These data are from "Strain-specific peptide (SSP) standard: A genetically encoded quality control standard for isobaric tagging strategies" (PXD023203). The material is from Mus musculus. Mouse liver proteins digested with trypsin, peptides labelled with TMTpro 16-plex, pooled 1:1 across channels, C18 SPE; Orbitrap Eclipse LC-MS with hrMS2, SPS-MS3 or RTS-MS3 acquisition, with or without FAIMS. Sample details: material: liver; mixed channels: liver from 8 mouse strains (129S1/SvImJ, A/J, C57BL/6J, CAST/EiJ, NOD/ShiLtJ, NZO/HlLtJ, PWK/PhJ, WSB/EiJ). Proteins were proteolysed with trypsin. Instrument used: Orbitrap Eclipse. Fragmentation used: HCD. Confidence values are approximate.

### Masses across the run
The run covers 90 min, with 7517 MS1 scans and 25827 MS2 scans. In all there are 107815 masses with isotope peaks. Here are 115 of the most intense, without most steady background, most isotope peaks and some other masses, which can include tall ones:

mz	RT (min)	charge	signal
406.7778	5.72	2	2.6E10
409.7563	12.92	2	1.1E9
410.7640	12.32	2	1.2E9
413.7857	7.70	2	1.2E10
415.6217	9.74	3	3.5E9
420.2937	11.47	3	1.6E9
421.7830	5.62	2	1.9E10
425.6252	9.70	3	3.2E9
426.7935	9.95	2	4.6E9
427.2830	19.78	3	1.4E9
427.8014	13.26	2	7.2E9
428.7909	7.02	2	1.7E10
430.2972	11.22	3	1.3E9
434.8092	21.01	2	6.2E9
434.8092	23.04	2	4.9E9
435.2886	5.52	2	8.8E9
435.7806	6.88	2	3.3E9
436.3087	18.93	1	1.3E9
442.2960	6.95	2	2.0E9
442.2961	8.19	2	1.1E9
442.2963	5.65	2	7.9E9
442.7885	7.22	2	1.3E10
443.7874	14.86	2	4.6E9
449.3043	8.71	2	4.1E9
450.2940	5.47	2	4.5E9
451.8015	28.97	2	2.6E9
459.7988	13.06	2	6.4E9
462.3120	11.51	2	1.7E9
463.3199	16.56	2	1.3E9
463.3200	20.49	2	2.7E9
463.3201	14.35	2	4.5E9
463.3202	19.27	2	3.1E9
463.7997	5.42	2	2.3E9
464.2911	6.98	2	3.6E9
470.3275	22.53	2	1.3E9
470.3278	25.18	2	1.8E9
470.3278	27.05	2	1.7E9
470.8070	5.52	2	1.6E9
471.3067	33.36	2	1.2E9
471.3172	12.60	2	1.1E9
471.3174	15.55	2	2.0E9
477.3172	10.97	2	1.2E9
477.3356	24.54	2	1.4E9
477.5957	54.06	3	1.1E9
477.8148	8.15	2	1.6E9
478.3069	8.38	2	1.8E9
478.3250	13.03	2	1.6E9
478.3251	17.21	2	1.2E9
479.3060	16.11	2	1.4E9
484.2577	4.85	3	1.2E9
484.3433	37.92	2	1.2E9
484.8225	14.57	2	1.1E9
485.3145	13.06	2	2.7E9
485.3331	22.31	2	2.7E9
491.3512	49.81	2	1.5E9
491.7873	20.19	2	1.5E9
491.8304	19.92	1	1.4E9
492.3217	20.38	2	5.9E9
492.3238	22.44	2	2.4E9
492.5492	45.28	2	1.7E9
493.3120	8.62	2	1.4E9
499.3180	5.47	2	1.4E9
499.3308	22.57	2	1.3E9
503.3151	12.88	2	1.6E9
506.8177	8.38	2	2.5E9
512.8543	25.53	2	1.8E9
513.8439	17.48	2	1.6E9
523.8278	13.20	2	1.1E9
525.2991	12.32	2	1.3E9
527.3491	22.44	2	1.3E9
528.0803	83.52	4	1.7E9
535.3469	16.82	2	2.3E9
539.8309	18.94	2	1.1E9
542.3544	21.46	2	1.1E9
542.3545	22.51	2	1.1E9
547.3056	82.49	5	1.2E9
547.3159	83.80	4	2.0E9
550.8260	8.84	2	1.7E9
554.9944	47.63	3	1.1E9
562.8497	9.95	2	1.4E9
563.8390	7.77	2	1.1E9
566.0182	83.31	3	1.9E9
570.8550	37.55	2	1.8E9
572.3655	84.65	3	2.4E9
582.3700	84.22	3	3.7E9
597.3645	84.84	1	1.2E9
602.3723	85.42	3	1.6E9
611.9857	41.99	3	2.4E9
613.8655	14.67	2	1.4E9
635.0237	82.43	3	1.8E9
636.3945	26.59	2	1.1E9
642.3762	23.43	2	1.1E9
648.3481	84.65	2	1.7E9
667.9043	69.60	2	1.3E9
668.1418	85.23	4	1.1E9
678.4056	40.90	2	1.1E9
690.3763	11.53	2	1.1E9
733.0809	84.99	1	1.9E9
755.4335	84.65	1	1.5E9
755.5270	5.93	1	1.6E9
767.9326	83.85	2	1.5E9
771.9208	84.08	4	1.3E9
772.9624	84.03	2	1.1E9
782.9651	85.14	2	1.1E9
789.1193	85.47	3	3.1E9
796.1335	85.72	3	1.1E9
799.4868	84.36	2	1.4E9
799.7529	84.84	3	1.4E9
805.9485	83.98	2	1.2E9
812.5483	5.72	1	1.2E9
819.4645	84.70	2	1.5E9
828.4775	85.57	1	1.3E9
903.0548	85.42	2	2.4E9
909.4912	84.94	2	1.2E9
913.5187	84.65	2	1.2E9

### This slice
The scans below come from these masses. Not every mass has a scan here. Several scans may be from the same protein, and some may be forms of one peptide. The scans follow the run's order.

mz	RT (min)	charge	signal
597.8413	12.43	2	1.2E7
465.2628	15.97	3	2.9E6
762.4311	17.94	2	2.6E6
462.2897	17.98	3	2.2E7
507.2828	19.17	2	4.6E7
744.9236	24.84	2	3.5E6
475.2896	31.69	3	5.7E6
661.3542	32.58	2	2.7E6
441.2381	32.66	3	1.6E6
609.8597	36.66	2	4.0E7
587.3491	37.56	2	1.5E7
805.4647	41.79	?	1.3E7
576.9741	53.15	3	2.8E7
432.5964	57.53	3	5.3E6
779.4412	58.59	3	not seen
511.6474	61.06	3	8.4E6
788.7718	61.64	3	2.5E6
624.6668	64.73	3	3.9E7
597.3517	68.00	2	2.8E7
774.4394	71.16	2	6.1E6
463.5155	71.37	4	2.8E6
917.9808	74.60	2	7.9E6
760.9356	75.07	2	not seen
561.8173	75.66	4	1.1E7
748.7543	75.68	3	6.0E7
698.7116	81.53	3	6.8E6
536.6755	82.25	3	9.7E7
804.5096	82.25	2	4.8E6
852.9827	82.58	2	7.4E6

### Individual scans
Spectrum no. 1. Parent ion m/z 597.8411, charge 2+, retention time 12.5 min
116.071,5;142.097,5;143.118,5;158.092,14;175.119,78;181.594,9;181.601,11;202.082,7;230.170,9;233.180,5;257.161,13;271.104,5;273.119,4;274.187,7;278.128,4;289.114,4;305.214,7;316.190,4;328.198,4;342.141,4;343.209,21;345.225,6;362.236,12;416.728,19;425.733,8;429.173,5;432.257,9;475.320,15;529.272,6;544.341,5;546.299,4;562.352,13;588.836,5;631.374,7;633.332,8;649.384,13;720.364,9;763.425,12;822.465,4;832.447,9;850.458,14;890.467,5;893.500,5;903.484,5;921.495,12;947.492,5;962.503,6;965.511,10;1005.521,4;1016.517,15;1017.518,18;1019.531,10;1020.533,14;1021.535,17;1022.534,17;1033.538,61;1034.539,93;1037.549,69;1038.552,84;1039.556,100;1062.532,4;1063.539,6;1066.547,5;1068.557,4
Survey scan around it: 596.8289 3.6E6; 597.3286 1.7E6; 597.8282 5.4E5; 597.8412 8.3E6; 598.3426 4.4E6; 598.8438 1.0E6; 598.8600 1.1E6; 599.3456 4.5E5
Assignments: y1-NH3 (158.092), y1 (175.119), y2-NH3 (257.161), int. SSN-H2O (271.104), int. NSA (273.119), y2 (274.187), int. SSN (289.114), whole tag (305.214), y3-NH3 (328.198), y3 (345.225), b1 (362.236), y4 (432.257), b2 (475.320), y5-NH3 (529.272), b3-H2O (544.341), y5 (546.299), b3 (562.352), prec-H2O 2+ (588.836), b4-H2O (631.374), y6 (633.332), b4 (649.384), y7 (720.364), b5 (763.425), a6 (822.465), b6-H2O (832.447), b6 (850.458), a7 (893.500), b7-H2O (903.484), b7 (921.495)
Proposed peptide: [TMTpro]-GLSSNSAVR
Match confidence: 99%
Next best: none close

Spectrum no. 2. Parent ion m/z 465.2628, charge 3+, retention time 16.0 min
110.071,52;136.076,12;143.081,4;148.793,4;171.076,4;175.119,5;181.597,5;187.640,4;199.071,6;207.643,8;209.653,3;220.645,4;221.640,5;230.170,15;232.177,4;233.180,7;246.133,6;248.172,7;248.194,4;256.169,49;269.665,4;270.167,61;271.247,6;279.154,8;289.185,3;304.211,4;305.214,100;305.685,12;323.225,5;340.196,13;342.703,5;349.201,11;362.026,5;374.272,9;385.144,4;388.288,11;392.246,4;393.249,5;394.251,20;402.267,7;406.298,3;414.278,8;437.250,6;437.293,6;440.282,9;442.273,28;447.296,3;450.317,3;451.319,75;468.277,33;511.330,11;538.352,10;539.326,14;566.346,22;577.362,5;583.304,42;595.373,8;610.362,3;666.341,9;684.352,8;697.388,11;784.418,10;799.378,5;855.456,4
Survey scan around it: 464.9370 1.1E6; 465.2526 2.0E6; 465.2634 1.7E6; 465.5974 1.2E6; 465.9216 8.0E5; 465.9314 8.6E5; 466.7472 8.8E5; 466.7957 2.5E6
Assignments: H immonium (110.071), b2 2+ (270.167), whole tag (305.214), b3 2+ (305.685), b4-H2O 2+ (340.196), b4 2+ (349.201), a1 (374.272), b1 (402.267), y1 (451.319), a2 (511.330), b2 (539.326), y2 (566.346), b3 (610.362), b4 (697.388), y4 (784.418), y5 (855.456)
Proposed peptide: [TMTpro]-PHASMDK[TMTpro]
Match confidence: 98%
Next best: none close

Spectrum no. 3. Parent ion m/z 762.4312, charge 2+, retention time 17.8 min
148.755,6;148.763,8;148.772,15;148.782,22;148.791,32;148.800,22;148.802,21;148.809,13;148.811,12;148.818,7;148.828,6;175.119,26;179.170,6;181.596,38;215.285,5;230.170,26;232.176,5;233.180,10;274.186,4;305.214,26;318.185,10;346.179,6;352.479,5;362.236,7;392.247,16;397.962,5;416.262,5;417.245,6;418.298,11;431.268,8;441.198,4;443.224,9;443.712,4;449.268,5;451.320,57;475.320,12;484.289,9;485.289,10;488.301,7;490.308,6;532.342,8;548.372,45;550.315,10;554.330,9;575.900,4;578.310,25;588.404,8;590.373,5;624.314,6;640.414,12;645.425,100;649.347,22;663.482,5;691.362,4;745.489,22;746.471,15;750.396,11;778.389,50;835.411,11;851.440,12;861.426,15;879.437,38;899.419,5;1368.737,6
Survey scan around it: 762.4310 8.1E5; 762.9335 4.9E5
Assignments: whole tag (305.214), b1 (392.247), b2 (449.268), y1 (451.320), y2 (548.372), a3 (550.315), b3 (578.310), y3 (645.425), b4 (649.347), y4 (746.471), a5 (750.396), b5 (778.389), a6 (851.440), b6-H2O (861.426), b6 (879.437)
Proposed peptide: [TMTpro]-SGEAETPPK[TMTpro]
Match confidence: 99%
Next best: none close

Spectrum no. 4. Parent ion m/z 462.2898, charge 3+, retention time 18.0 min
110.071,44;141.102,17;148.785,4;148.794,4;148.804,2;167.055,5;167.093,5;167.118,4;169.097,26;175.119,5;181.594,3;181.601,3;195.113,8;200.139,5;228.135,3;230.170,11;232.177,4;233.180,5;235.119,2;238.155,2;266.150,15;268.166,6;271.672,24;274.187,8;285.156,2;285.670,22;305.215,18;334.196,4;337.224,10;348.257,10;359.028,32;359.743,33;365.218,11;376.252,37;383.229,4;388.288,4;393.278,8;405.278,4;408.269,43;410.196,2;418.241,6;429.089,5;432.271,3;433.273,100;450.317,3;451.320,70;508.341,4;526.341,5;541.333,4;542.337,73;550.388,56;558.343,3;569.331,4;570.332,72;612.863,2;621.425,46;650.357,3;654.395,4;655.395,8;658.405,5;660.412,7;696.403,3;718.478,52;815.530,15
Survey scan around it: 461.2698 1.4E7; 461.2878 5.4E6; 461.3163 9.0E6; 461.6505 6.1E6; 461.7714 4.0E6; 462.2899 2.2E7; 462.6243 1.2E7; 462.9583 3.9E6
Assignments: H immonium (110.071), int. PA-CO (141.102), int. PP-CO (167.118), int. PA (169.097), int. PP (195.113), int. HP (235.119), int. PPA (266.150), int. PAV (268.166), b3 2+ (285.670), whole tag (305.215), b4 2+ (334.196), a1 (348.257), y4 2+ (359.743), int. PPAV (365.218), b1 (376.252), a2 (405.278), y5 2+ (408.269), b6 2+ (418.241), b2 (433.273), y1 (451.320), a3 (542.337), y2 (550.388), b3 (570.332), y3 (621.425), y4 (718.478), y5 (815.530)
Proposed peptide: [TMTpro]-AGHPPAVK[TMTpro]
Match confidence: 99%
Next best: none close

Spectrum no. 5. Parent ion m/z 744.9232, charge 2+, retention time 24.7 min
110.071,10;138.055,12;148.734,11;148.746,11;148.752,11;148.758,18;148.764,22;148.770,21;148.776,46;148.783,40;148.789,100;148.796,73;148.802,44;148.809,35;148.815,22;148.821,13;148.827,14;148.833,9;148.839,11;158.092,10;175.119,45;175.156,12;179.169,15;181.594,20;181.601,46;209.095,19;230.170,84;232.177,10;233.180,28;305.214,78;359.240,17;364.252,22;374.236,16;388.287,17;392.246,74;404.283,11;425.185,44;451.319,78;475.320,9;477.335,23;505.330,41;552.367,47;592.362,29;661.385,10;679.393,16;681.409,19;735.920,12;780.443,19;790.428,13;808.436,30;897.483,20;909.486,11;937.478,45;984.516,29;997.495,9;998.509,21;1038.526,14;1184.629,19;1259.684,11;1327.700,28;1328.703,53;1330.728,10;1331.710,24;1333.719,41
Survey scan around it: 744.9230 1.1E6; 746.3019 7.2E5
Assignments: whole tag (305.214), a1 (364.252), b1 (392.246), y1 (451.319), a2 (477.335), b2 (505.330), y2 (552.367), b3 (592.362), b4-H2O (661.385), b4 (679.393), y3 (681.409), prec-H2O 2+ (735.920), a5 (780.443), b5-H2O (790.428), b5 (808.436), y5 (897.483), a6 (909.486), b6 (937.478), y6 (984.516), b7 (1038.526)
Proposed peptide: [TMTpro]-SLSSEETK[TMTpro]
Match confidence: 99%
Next best: none close

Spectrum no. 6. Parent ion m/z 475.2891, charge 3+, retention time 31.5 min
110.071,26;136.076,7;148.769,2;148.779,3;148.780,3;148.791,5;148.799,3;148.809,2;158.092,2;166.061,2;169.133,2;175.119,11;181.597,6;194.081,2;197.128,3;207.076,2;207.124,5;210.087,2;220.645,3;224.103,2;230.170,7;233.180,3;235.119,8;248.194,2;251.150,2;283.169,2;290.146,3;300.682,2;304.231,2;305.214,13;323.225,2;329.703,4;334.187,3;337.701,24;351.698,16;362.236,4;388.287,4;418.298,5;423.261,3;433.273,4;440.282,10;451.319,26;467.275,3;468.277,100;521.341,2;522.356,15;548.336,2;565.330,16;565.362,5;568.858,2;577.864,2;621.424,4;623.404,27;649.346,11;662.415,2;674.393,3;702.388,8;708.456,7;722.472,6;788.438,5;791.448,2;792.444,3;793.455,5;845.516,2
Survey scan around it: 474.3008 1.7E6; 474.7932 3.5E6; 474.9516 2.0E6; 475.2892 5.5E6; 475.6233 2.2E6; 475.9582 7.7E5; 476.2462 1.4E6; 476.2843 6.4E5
Assignments: H immonium (110.071), Y immonium (136.076), int. PH-CO (207.124), int. PH (235.119), whole tag (305.214), int. PHV (334.187), b3 2+ (351.698), a1 (440.282), y1 (451.319), b1 (468.277), y2 (522.356), b2 (565.330), y3 (623.404), a3 (674.393), b3 (702.388), y4 (722.472)
Proposed peptide: [TMTpro]-YPHVTAK[TMTpro]
Match confidence: 99%
Next best: none close

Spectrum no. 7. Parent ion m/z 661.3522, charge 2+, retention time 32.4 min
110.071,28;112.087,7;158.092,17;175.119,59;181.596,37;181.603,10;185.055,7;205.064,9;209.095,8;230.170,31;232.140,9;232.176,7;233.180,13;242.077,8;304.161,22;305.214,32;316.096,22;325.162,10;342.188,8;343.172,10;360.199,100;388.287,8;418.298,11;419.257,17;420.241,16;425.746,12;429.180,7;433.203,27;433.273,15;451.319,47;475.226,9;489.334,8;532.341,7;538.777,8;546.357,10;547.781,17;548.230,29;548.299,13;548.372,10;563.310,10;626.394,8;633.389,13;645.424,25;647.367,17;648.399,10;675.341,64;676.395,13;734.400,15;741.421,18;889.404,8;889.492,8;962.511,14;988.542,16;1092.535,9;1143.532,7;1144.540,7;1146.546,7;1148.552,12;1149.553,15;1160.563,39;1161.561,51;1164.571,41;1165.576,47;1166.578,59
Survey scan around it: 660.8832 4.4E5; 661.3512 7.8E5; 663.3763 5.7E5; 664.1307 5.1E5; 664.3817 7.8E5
Assignments: R-NH3 immonium (112.087), y1-NH3 (158.092), y1 (175.119), y2 (232.140), whole tag (305.214), y3-H2O (342.188), y3-NH3 (343.172), y3 (360.199), b1 (419.257), y4 (475.226), b2 (532.341), b3 (647.367), y6 (675.341), b4 (734.400), b6 (962.511)
Proposed peptide: [TMTpro]-NLDSLDQGR
Match confidence: 99%
Next best: none close

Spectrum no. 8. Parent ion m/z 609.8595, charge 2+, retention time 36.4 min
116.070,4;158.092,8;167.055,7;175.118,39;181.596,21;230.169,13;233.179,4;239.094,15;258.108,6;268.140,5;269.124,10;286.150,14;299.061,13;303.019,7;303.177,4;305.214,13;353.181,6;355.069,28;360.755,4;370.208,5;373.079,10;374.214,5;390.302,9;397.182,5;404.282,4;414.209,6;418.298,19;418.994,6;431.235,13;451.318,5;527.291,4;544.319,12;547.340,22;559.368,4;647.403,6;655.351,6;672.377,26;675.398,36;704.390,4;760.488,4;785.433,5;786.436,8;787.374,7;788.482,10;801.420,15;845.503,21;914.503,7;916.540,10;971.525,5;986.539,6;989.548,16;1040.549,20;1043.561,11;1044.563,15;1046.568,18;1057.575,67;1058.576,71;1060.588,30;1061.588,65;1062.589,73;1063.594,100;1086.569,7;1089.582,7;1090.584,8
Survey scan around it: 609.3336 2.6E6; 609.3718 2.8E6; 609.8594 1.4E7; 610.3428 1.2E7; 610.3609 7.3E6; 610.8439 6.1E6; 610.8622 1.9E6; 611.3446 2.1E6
Assignments: y1-NH3 (158.092), y1 (175.118), y2-NH3 (286.150), y2 (303.177), whole tag (305.214), int. QLGA (370.208), y3 (374.214), a1 (390.302), y4-NH3 (414.209), b1 (418.298), y4 (431.235), y5-NH3 (527.291), y5 (544.319), b2 (547.340), a3 (647.403), y6-NH3 (655.351), y6 (672.377), b3 (675.398), a4 (760.488), b4 (788.482), y7 (801.420), b5 (845.503), b6 (916.540)
Proposed peptide: [TMTpro]-LEQLGAQR
Match confidence: 99%
Next best: none close

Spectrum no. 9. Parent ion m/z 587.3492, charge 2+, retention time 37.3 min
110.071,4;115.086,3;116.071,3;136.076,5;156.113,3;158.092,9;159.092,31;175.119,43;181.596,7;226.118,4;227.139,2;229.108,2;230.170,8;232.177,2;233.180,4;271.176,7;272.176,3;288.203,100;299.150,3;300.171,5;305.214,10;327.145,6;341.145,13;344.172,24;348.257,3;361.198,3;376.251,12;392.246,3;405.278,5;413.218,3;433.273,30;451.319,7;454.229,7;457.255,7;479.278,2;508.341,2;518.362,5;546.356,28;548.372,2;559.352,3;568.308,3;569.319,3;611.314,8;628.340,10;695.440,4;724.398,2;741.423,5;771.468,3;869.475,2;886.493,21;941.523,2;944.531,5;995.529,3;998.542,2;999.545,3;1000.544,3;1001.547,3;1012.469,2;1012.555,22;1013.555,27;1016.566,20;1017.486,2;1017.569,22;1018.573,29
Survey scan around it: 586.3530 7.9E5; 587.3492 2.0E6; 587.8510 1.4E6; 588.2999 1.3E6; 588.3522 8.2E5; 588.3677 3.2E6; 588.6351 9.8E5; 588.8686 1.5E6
Assignments: y1-NH3 (158.092), y1 (175.119), int. PQ (226.118), y2-NH3 (271.176), y2 (288.203), whole tag (305.214), int. PQD (341.145), a1 (405.278), b1 (433.273), int. LPQD (454.229), a2 (518.362), b2 (546.356), y5-NH3 (611.314), y5 (628.340), y6-NH3 (724.398), y6 (741.423), b4 (771.468), b5-NH3 (869.475), b5 (886.493)
Proposed peptide: [TMTpro]-QLPQDLR
Match confidence: 95%
Next best: none close

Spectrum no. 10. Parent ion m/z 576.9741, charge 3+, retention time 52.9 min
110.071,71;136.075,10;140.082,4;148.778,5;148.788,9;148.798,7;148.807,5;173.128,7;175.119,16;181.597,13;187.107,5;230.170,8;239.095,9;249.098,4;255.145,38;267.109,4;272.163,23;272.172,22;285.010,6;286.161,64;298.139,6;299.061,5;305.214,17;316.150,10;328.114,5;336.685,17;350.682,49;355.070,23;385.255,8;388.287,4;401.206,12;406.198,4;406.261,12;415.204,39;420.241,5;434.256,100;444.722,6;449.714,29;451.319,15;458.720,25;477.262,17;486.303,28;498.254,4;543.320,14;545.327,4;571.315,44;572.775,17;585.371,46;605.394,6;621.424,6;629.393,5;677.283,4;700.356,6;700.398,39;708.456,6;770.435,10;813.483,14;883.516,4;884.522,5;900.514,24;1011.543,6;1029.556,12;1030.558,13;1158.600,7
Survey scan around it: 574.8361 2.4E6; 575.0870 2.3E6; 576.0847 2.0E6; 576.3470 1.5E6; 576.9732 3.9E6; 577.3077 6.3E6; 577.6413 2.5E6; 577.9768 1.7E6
Assignments: H immonium (110.071), y1 (175.119), int. HE-H2O (249.098), y2-NH3 (255.145), int. HE (267.109), y2 (272.172), b2 2+ (286.161), int. SLD-H2O (298.139), whole tag (305.214), int. SLD (316.150), b3 2+ (350.682), y3 (385.255), b4-H2O 2+ (406.198), a1 (406.261), b4 2+ (415.204), b1 (434.256), b5-H2O 2+ (449.714), b5 2+ (458.720), y4 (486.303), a2 (543.320), b2 (571.315), b7 2+ (572.775), y5 (585.371), b3 (700.356), y6 (700.398), y7 (813.483), y8 (900.514), y9-H2O (1011.543), y9 (1029.556), y9 iso1 (1030.558), y10 (1158.600)
Proposed peptide: [TMTpro]-EHEESLDVTIPR
Match confidence: 99%
Next best: none close

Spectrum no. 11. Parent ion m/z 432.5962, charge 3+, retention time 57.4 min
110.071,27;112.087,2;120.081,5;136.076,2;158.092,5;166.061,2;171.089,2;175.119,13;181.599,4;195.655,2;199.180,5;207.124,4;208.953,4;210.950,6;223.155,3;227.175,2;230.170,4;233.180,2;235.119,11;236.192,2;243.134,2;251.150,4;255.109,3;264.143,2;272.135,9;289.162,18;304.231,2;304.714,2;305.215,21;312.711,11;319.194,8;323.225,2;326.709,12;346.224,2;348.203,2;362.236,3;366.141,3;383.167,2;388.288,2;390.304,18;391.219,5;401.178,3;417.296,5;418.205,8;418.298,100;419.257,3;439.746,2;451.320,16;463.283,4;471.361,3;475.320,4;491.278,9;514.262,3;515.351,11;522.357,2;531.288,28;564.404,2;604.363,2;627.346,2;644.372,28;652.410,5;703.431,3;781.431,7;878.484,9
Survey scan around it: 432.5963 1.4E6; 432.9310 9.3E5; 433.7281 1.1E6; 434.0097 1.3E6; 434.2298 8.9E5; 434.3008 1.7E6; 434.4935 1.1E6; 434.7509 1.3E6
Assignments: H immonium (110.071), R-NH3 immonium (112.087), y1-NH3 (158.092), y1 (175.119), int. LI-CO (199.180), int. PH-CO (207.124), int. HL-CO (223.155), int. LI (227.175), int. PH (235.119), int. IE (243.134), int. HL (251.150), y2-NH3 (272.135), y2 (289.162), whole tag (305.215), b3 2+ (326.709), int. PHL (348.203), a1 (390.304), y6 2+ (391.219), y3-NH3 (401.178), y3 (418.205), b1 (418.298), y7 2+ (439.746), y4-NH3 (514.262), b2 (515.351), y4 (531.288), y5-NH3 (627.346), y5 (644.372), b3 (652.410), y6 (781.431), y7 (878.484)
Proposed peptide: [TMTpro]-LPHLIENR
Match confidence: 99%
Next best: none close

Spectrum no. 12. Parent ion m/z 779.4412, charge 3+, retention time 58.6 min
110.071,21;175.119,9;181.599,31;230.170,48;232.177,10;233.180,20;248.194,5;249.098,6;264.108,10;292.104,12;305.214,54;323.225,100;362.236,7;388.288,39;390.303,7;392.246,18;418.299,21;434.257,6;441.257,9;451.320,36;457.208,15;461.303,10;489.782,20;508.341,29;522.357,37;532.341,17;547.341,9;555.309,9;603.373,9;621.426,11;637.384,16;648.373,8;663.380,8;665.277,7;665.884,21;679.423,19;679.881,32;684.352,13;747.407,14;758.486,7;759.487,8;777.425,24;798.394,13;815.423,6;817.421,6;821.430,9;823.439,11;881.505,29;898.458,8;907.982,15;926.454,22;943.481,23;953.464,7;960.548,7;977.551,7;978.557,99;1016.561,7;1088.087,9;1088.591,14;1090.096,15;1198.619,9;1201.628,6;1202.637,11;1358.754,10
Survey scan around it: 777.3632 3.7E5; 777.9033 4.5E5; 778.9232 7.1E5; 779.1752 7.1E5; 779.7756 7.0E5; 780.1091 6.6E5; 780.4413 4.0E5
Assignments: whole tag (305.214), b1 (392.246), y5 2+ (441.257), y1 (451.320), int. PPFD (457.208), y6 2+ (489.782), y2 (522.357), b2 (555.309), y3 (637.384), b6 2+ (679.881), b3 (684.352), b4 (798.394), y5 (881.505), a5 (898.458), b10 2+ (907.982), b5 (926.454), y6-H2O (960.548), y6 (978.557), b6 (1358.754)
Proposed peptide: [TMTpro]-SYENQK[TMTpro]PPFDAK[TMTpro]
Match confidence: 99%
Next best: none close

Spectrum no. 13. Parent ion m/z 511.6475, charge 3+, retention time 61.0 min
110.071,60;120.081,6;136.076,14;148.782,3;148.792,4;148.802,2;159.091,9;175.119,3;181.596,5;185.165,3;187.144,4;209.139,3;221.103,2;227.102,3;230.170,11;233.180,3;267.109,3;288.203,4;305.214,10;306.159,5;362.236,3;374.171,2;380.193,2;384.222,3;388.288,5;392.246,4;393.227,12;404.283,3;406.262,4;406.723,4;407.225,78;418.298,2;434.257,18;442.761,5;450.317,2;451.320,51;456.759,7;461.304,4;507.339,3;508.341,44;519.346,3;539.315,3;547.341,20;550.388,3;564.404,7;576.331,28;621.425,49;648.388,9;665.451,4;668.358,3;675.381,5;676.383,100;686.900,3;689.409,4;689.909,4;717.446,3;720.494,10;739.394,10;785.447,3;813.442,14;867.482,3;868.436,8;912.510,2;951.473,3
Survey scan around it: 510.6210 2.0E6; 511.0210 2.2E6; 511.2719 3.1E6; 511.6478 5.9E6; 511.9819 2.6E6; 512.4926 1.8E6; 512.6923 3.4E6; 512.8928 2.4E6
Assignments: H immonium (110.071), int. EH (267.109), whole tag (305.214), int. IEH (380.193), a1 (406.262), b4 2+ (407.225), b1 (434.257), y1 (451.320), b5 2+ (456.759), y2 (508.341), a2 (519.346), b2 (547.341), y3 (621.425), a3 (648.388), b3 (676.383), y4 (720.494), a4 (785.447), b4 (813.442), b5 (912.510)
Proposed peptide: [TMTpro]-EIEHVIGK[TMTpro]
Match confidence: 99%
Next best: none close

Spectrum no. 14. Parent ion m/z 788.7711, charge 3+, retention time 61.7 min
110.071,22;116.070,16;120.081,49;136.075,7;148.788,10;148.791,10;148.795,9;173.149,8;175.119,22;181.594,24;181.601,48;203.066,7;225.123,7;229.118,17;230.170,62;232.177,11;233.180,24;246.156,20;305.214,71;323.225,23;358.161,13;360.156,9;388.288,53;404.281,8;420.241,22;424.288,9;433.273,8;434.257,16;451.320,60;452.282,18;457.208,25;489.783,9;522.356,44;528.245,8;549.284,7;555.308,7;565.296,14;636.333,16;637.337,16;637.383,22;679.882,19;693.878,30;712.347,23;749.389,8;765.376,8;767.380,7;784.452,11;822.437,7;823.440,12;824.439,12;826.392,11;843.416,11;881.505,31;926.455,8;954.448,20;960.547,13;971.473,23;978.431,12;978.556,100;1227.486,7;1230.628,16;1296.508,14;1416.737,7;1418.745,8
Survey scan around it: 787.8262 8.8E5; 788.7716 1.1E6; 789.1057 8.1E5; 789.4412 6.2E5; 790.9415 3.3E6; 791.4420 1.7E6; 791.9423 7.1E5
Against scan 12, the neutral mass is about 27.99 Da heavier. The peaks in common include that scan's y1, y2, y3, y5, y6 and y6 2+. Moved by the same mass, divided by the ion's charge: that scan's b1 to 420.241, b3 to 712.347, b4 to 826.392, b5 to 954.448, b6 2+ to 693.878.
Assignments: F immonium (120.081), Y immonium (136.075), whole tag (305.214), int. PFD (360.156), b1 (420.241), y1 (451.320), int. PPFD (457.208), y6 2+ (489.783), y2 (522.356), int. PPFDA (528.245), a2 (555.308), b2-H2O (565.296), y3 (637.383), b6 2+ (693.878), b3 (712.347), y4 (784.452), b4 (826.392), y5 (881.505), a5 (926.455), b5 (954.448), y6-H2O (960.547), y6 (978.556)
Proposed peptide: [TMTpro]-S[Formyl]YENQK[TMTpro]PPFDAK[TMTpro]
Match confidence: 90%
Next best: none close

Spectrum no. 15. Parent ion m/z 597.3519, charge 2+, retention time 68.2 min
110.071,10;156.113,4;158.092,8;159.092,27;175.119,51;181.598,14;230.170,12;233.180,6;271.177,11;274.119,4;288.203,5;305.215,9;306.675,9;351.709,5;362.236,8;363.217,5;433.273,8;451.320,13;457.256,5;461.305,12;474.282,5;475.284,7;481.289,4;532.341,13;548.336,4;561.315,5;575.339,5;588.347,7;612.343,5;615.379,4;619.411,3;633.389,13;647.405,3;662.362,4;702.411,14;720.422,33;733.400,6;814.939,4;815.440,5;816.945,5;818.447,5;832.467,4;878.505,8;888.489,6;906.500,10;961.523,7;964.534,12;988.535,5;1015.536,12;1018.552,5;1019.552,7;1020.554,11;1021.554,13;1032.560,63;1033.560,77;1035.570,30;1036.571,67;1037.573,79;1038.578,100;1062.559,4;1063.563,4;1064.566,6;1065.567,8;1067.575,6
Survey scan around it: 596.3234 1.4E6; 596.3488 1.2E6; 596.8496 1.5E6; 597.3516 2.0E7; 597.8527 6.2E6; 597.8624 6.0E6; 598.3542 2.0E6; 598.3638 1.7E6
Assignments: y1-NH3 (158.092), W immonium (159.092), y1 (175.119), y2-NH3 (271.177), y2 (288.203), whole tag (305.215), b1 (362.236), y3-NH3 (457.256), b2 (461.305), y3 (474.282), b3 (532.341), y4 (561.315), prec-H2O 2+ (588.347), b4-H2O (615.379), b4 (633.389), y5 (662.362), b5-H2O (702.411), b5 (720.422), y6 (733.400), y7-NH3 (815.440), y7 (832.467), a6 (878.505), b6-H2O (888.489), b6 (906.500)
Proposed peptide: [TMTpro]-GVATSWLR
Match confidence: 99%
Next best: none close

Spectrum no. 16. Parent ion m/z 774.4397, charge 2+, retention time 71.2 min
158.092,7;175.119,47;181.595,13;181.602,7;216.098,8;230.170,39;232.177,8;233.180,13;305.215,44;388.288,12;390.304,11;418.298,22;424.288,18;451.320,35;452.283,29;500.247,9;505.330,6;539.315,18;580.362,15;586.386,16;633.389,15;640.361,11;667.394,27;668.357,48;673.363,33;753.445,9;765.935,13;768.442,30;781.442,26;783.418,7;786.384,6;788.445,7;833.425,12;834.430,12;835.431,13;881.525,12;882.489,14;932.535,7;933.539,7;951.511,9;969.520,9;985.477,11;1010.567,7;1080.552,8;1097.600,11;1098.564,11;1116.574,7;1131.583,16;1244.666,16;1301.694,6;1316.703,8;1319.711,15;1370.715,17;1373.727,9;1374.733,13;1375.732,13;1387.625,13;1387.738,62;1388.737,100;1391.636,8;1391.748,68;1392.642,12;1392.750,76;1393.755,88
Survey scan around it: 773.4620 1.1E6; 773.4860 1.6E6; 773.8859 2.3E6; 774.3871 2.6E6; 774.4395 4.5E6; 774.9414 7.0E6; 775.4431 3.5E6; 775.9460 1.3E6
Assignments: y1-NH3 (158.092), y1 (175.119), whole tag (305.215), a1 (390.304), b1 (418.298), y4-NH3 (500.247), b2 (505.330), b3 (633.389), y6 (673.363), b6 (932.535), b6 iso1 (933.539)
Proposed peptide: [TMTpro]-LSQLEGVNVER
Match confidence: 90%
Next best: none close

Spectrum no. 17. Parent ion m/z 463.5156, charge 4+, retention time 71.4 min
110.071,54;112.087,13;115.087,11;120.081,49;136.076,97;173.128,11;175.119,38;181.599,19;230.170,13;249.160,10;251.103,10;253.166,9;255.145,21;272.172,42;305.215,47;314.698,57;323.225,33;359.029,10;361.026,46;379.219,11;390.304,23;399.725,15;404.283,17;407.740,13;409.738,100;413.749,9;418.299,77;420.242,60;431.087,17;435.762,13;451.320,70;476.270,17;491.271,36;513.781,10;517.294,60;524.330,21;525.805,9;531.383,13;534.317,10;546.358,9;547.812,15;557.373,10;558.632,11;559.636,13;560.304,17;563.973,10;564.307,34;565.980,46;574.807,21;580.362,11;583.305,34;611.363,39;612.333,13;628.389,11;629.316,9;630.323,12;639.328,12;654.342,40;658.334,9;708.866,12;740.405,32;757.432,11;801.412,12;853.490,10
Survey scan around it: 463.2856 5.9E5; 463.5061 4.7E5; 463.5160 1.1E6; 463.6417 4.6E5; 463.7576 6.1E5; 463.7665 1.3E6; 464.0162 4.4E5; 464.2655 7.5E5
Assignments: R-NH3 immonium (112.087), Y immonium (136.076), y1 (175.119), y2-NH3 (255.145), y2 (272.172), whole tag (305.215), y5 2+ (314.698), y6 2+ (379.219), a1 (390.304), b4 2+ (409.738), b1 (418.299), y7 2+ (435.762), b5 2+ (491.271), y8 2+ (517.294), y4-NH3 (524.330), b6 2+ (547.812), b2-NH3 (557.373), y9 2+ (574.807), y5-NH3 (611.363), b7 2+ (612.333), y5 (628.389), y10-H2O 2+ (630.323), y10 2+ (639.328), y11-NH3 2+ (708.866), y6-NH3 (740.405), y6 (757.432), y7-NH3 (853.490)
Proposed peptide: [TMTpro]-LREDYLESLRPR
Match confidence: 99%
Next best: none close

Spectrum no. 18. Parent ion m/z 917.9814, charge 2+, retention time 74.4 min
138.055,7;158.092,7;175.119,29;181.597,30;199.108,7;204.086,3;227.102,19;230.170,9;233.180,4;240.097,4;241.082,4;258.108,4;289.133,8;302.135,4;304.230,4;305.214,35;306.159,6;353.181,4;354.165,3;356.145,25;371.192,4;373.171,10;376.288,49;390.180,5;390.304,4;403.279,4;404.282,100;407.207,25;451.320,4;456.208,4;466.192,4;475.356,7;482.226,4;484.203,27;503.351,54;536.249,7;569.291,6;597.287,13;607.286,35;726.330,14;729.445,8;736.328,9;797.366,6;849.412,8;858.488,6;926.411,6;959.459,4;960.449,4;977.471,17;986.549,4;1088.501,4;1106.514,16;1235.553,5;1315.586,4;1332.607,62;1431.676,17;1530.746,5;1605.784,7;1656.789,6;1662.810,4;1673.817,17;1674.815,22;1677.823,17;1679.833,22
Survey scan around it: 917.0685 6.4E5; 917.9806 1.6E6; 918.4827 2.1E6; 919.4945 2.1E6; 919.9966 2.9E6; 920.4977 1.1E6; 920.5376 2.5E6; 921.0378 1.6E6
Assignments: y1-NH3 (158.092), y1 (175.119), int. PE-CO (199.108), int. PE (227.102), int. EQ-H2O (240.097), int. EQ (258.108), y2-NH3 (289.133), int. AET (302.135), whole tag (305.214), y2 (306.159), int. EQL-H2O (353.181), int. PEE (356.145), int. EQL (371.192), a1 (376.288), y3-NH3 (390.180), b1 (404.282), y3 (407.207), a2 (475.356), int. PEEQ (484.203), b2 (503.351), y4 (536.249), int. PEEQL (597.287), y5 (607.286), int. PEEQLE (726.330), b4 (729.445), y6 (736.328), y7 (849.412), b5 (858.488), y8-H2O (959.459), y8-NH3 (960.449), y8 (977.471), b6 (986.549), y9-H2O (1088.501), y9 (1106.514), y10 (1235.553), y11-NH3 (1315.586), y11 (1332.607), y12 (1431.676)
Proposed peptide: [TMTpro]-VVPEEQLEAETMR
Match confidence: 99%
Next best: none close

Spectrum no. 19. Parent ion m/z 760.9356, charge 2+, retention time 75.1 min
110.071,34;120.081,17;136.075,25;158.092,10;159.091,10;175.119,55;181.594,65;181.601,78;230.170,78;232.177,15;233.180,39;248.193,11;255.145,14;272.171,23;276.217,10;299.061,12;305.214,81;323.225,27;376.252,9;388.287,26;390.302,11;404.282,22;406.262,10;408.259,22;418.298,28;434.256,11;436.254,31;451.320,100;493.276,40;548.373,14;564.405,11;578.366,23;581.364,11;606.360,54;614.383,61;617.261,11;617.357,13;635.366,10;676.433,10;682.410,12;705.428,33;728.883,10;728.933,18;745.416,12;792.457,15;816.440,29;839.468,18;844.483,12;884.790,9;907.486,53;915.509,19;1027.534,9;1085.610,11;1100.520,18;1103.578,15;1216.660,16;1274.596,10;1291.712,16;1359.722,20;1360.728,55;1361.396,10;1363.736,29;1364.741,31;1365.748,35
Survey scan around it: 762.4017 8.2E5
Assignments: Y immonium (136.075), whole tag (305.214), a1 (408.259), b1 (436.254), y1 (451.320), b2 (493.276), a3 (578.366), b3 (606.360), y2 (614.383), b4 (705.428), b5 (792.457), y4 (816.440), b6 (907.486), y5 (915.509), y7 (1085.610)
Proposed peptide: [TMTpro]-MGIVSDYK[TMTpro]
Match confidence: 99%
Next best: none close

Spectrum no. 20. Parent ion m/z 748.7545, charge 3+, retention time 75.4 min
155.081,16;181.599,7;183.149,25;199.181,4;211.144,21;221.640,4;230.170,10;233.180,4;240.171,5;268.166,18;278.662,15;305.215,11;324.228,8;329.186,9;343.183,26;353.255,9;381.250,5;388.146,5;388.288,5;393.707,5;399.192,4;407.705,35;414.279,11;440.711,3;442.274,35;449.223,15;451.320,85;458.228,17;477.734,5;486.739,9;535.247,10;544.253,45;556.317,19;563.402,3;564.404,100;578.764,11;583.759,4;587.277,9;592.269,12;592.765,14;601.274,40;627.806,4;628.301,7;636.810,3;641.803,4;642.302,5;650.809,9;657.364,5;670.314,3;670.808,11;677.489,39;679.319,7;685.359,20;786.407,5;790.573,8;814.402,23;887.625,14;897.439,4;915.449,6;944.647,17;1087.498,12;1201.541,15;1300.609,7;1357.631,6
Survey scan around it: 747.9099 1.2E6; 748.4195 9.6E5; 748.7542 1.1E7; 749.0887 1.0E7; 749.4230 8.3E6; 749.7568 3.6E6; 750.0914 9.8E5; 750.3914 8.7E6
Assignments: int. GP (155.081), int. PL-CO (183.149), int. PL (211.144), b1 2+ (221.640), int. GPL (268.166), b2 2+ (278.662), whole tag (305.215), int. PLI (324.228), b3 2+ (343.183), int. GPLI (381.250), int. TGDN (388.146), b4-NH3 2+ (399.192), b4 2+ (407.705), a1 (414.279), b1 (442.274), b5-H2O 2+ (449.223), y1 (451.320), b5 2+ (458.228), b6-H2O 2+ (477.734), b6 2+ (486.739), b7-H2O 2+ (535.247), b7 2+ (544.253), b2 (556.317), y2 (564.404), b8-H2O 2+ (592.269), b8-NH3 2+ (592.765), b8 2+ (601.274), b9-H2O 2+ (641.803), b9-H2O 2+ iso1 (642.302), b9 2+ (650.809), a3 (657.364), b10-H2O 2+ (670.314), b10-NH3 2+ (670.808), y3 (677.489), b10 2+ (679.319), b3 (685.359), a4 (786.407), y4 (790.573), b4 (814.402), y5 (887.625), b5-H2O (897.439), b5 (915.449), y6 (944.647), b7 (1087.498), b8 (1201.541), b9 (1300.609), b10 (1357.631)
Proposed peptide: [TMTpro]-HNEETGDNVGPLIIK[TMTpro]
Match confidence: 99%
Next best: none close

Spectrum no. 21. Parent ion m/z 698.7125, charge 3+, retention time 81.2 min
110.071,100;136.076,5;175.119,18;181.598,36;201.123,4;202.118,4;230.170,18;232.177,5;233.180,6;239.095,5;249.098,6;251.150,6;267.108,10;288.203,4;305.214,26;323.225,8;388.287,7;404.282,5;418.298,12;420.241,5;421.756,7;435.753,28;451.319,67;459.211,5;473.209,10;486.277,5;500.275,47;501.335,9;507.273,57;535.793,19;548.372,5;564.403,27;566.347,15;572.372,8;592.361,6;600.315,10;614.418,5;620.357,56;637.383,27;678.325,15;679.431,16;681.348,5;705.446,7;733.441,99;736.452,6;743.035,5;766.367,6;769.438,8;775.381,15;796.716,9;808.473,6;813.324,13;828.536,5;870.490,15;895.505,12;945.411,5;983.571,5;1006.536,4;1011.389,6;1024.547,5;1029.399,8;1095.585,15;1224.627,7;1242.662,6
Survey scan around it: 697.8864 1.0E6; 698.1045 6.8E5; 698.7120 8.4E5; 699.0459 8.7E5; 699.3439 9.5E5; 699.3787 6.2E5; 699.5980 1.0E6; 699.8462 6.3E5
Assignments: H immonium (110.071), int. HE-H2O (249.098), int. LH (251.150), int. HE (267.108), whole tag (305.214), b5 2+ (435.753), y1 (451.319), b6 2+ (500.275), b2 (507.273), b7 2+ (535.793), y2 (564.403), a3 (592.361), b8 2+ (600.315), b3 (620.357), y3 (679.431), y9 2+ (681.348), a4 (705.446), b4 (733.441), y4 (808.473), y5 (895.505), y6-H2O (1006.536), y6 (1024.547), y7 (1095.585), y8 (1224.627)
Proposed peptide: [TMTpro]-SDILHEAESEDLK[TMTpro]
Match confidence: 99%
Next best: none close

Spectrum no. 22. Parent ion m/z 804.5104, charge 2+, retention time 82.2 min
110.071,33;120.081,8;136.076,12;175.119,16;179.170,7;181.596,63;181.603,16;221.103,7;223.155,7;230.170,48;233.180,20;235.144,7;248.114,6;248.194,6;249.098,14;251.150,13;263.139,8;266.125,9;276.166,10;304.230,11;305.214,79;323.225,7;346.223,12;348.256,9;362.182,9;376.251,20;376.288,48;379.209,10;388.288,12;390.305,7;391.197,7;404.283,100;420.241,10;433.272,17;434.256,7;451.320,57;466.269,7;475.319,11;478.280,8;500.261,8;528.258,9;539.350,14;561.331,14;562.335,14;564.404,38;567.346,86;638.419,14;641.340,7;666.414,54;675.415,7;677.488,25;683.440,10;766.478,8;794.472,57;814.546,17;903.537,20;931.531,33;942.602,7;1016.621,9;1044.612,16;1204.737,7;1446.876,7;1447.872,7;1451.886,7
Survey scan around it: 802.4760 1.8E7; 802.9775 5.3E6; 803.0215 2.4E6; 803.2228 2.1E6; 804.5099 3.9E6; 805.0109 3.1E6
Assignments: H immonium (110.071), Y immonium (136.076), int. HL-CO (223.155), int. YV-CO (235.144), int. HL (251.150), int. YV (263.139), int. QH (266.125), whole tag (305.214), a1 (376.288), int. QHL (379.209), int. YVQ (391.197), b1 (404.283), y1 (451.320), b5 2+ (466.269), int. VQHL (478.280), int. YVQH (528.258), a2 (539.350), y2 (564.404), b2 (567.346), a3 (638.419), b3 (666.414), y3 (677.488), a4 (766.478), b4 (794.472), y4 (814.546), a5 (903.537), b5 (931.531), y5 (942.602), a6 (1016.621), b6 (1044.612), y7 (1204.737)
Proposed peptide: [TMTpro]-VYVQHLLK[TMTpro]
Match confidence: 99%
Next best: none close

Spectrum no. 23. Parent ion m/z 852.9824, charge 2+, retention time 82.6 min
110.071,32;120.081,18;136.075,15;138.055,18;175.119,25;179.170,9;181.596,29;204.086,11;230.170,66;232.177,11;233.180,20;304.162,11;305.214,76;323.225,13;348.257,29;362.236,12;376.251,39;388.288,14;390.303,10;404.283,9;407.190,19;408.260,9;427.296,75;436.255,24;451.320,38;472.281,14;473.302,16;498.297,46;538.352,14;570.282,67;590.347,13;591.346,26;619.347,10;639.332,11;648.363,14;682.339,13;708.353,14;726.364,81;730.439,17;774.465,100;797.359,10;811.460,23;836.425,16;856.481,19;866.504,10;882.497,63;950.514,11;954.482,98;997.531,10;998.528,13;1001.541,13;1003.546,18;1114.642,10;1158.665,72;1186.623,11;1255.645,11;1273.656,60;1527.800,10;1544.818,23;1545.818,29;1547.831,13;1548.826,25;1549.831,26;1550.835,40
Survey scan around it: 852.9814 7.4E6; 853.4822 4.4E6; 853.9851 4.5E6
Assignments: F immonium (120.081), whole tag (305.214), a1 (348.257), b1 (376.251), y1 (451.320), y2 (538.352), b3 (591.346), b4 (648.363), b6 (836.425)
Proposed peptide: [TMTpro]-ATNGMGLAFSK[TMTpro]
Match confidence: 90%
Next best: none close

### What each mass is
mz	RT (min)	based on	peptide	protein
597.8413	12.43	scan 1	[TMTpro]-GLSSNSAVR	Cisd1
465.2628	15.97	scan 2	[TMTpro]-PHASMDK[TMTpro]	Dap
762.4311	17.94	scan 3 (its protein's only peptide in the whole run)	[TMTpro]-SGEAETPPK[TMTpro]	Bag3 (rests on one peptide)
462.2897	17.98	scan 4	[TMTpro]-AGHPPAVK[TMTpro]	Dap
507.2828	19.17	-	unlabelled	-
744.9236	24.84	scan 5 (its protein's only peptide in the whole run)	[TMTpro]-SLSSEETK[TMTpro]	Sra1 (rests on one peptide)
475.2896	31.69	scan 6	[TMTpro]-YPHVTAK[TMTpro]	Cyp2c37 (or a close relative)
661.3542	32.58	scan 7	[TMTpro]-NLDSLDQGR	Nags
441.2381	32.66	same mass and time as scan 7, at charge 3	[TMTpro]-NLDSLDQGR	Nags
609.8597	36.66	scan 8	[TMTpro]-LEQLGAQR	Por
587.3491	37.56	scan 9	[TMTpro]-QLPQDLR	Echdc3
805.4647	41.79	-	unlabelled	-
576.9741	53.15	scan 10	[TMTpro]-EHEESLDVTIPR	Cyp2c37 (or a close relative)
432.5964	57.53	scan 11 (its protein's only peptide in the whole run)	[TMTpro]-LPHLIENR	Ido2 (rests on one peptide)
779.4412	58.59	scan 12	[TMTpro]-SYENQK[TMTpro]PPFDAK[TMTpro]	Por
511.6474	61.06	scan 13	[TMTpro]-EIEHVIGK[TMTpro]	Cyp2c37 (or a close relative)
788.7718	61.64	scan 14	[TMTpro]-S[Formyl]YENQK[TMTpro]PPFDAK[TMTpro]	Por
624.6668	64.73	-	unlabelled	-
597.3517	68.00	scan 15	[TMTpro]-GVATSWLR	Por
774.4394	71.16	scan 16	[TMTpro]-LSQLEGVNVER	Vps35
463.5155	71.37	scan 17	[TMTpro]-LREDYLESLRPR	Nags
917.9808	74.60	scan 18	[TMTpro]-VVPEEQLEAETMR	Echdc3
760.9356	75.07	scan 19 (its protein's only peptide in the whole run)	[TMTpro]-MGIVSDYK[TMTpro]	Uba5 (rests on one peptide)
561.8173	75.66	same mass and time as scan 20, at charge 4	[TMTpro]-HNEETGDNVGPLIIK[TMTpro]	Cisd1
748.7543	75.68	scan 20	[TMTpro]-HNEETGDNVGPLIIK[TMTpro]	Cisd1
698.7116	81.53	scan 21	[TMTpro]-SDILHEAESEDLK[TMTpro]	Echdc3
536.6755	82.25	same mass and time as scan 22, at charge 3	[TMTpro]-VYVQHLLK[TMTpro]	Por
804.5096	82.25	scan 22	[TMTpro]-VYVQHLLK[TMTpro]	Por
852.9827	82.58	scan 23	[TMTpro]-ATNGMGLAFSK[TMTpro]	Cyp2c37

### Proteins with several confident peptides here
- Scans 1 and 20: 2 peptides of CDGSH iron-sulfur domain-containing protein 1 (Cisd1, Q91WS0). These scans cover residues 2-10 and 90-104 of its 108 residues.
- Scans 2 and 4: 2 peptides of Death-associated protein 1 (Dap, Q91XC8). These scans cover residues 13-20 and 82-88 of its 102 residues.
- Scans 6, 10, 13 and 23: 4 peptides of Cytochrome P450 2C37 (Cyp2c37, P56654). These scans cover residues 106-116, 250-261, 316-322 and 326-333 of its 490 residues. 3 of the peptides could also come from a close relative.
- Scans 7 and 17: 2 peptides of N-acetylglutamate synthase, mitochondrial (Nags, Q8R4H7). These scans cover residues 375-383 and 396-407 of its 527 residues.
- Scans 8, 12, 14, 15 and 22: 4 peptides of NADPH--cytochrome P450 reductase (Por, P37040). These scans cover residues 192-199, 268-279, 488-495 and 603-610 of its 678 residues.
- Scans 9, 18 and 21: 3 peptides of Enoyl-CoA hydratase domain-containing protein 3, mitochondrial (Echdc3, Q9D7J9). These scans cover residues 80-92, 223-235 and 258-264 of its 300 residues.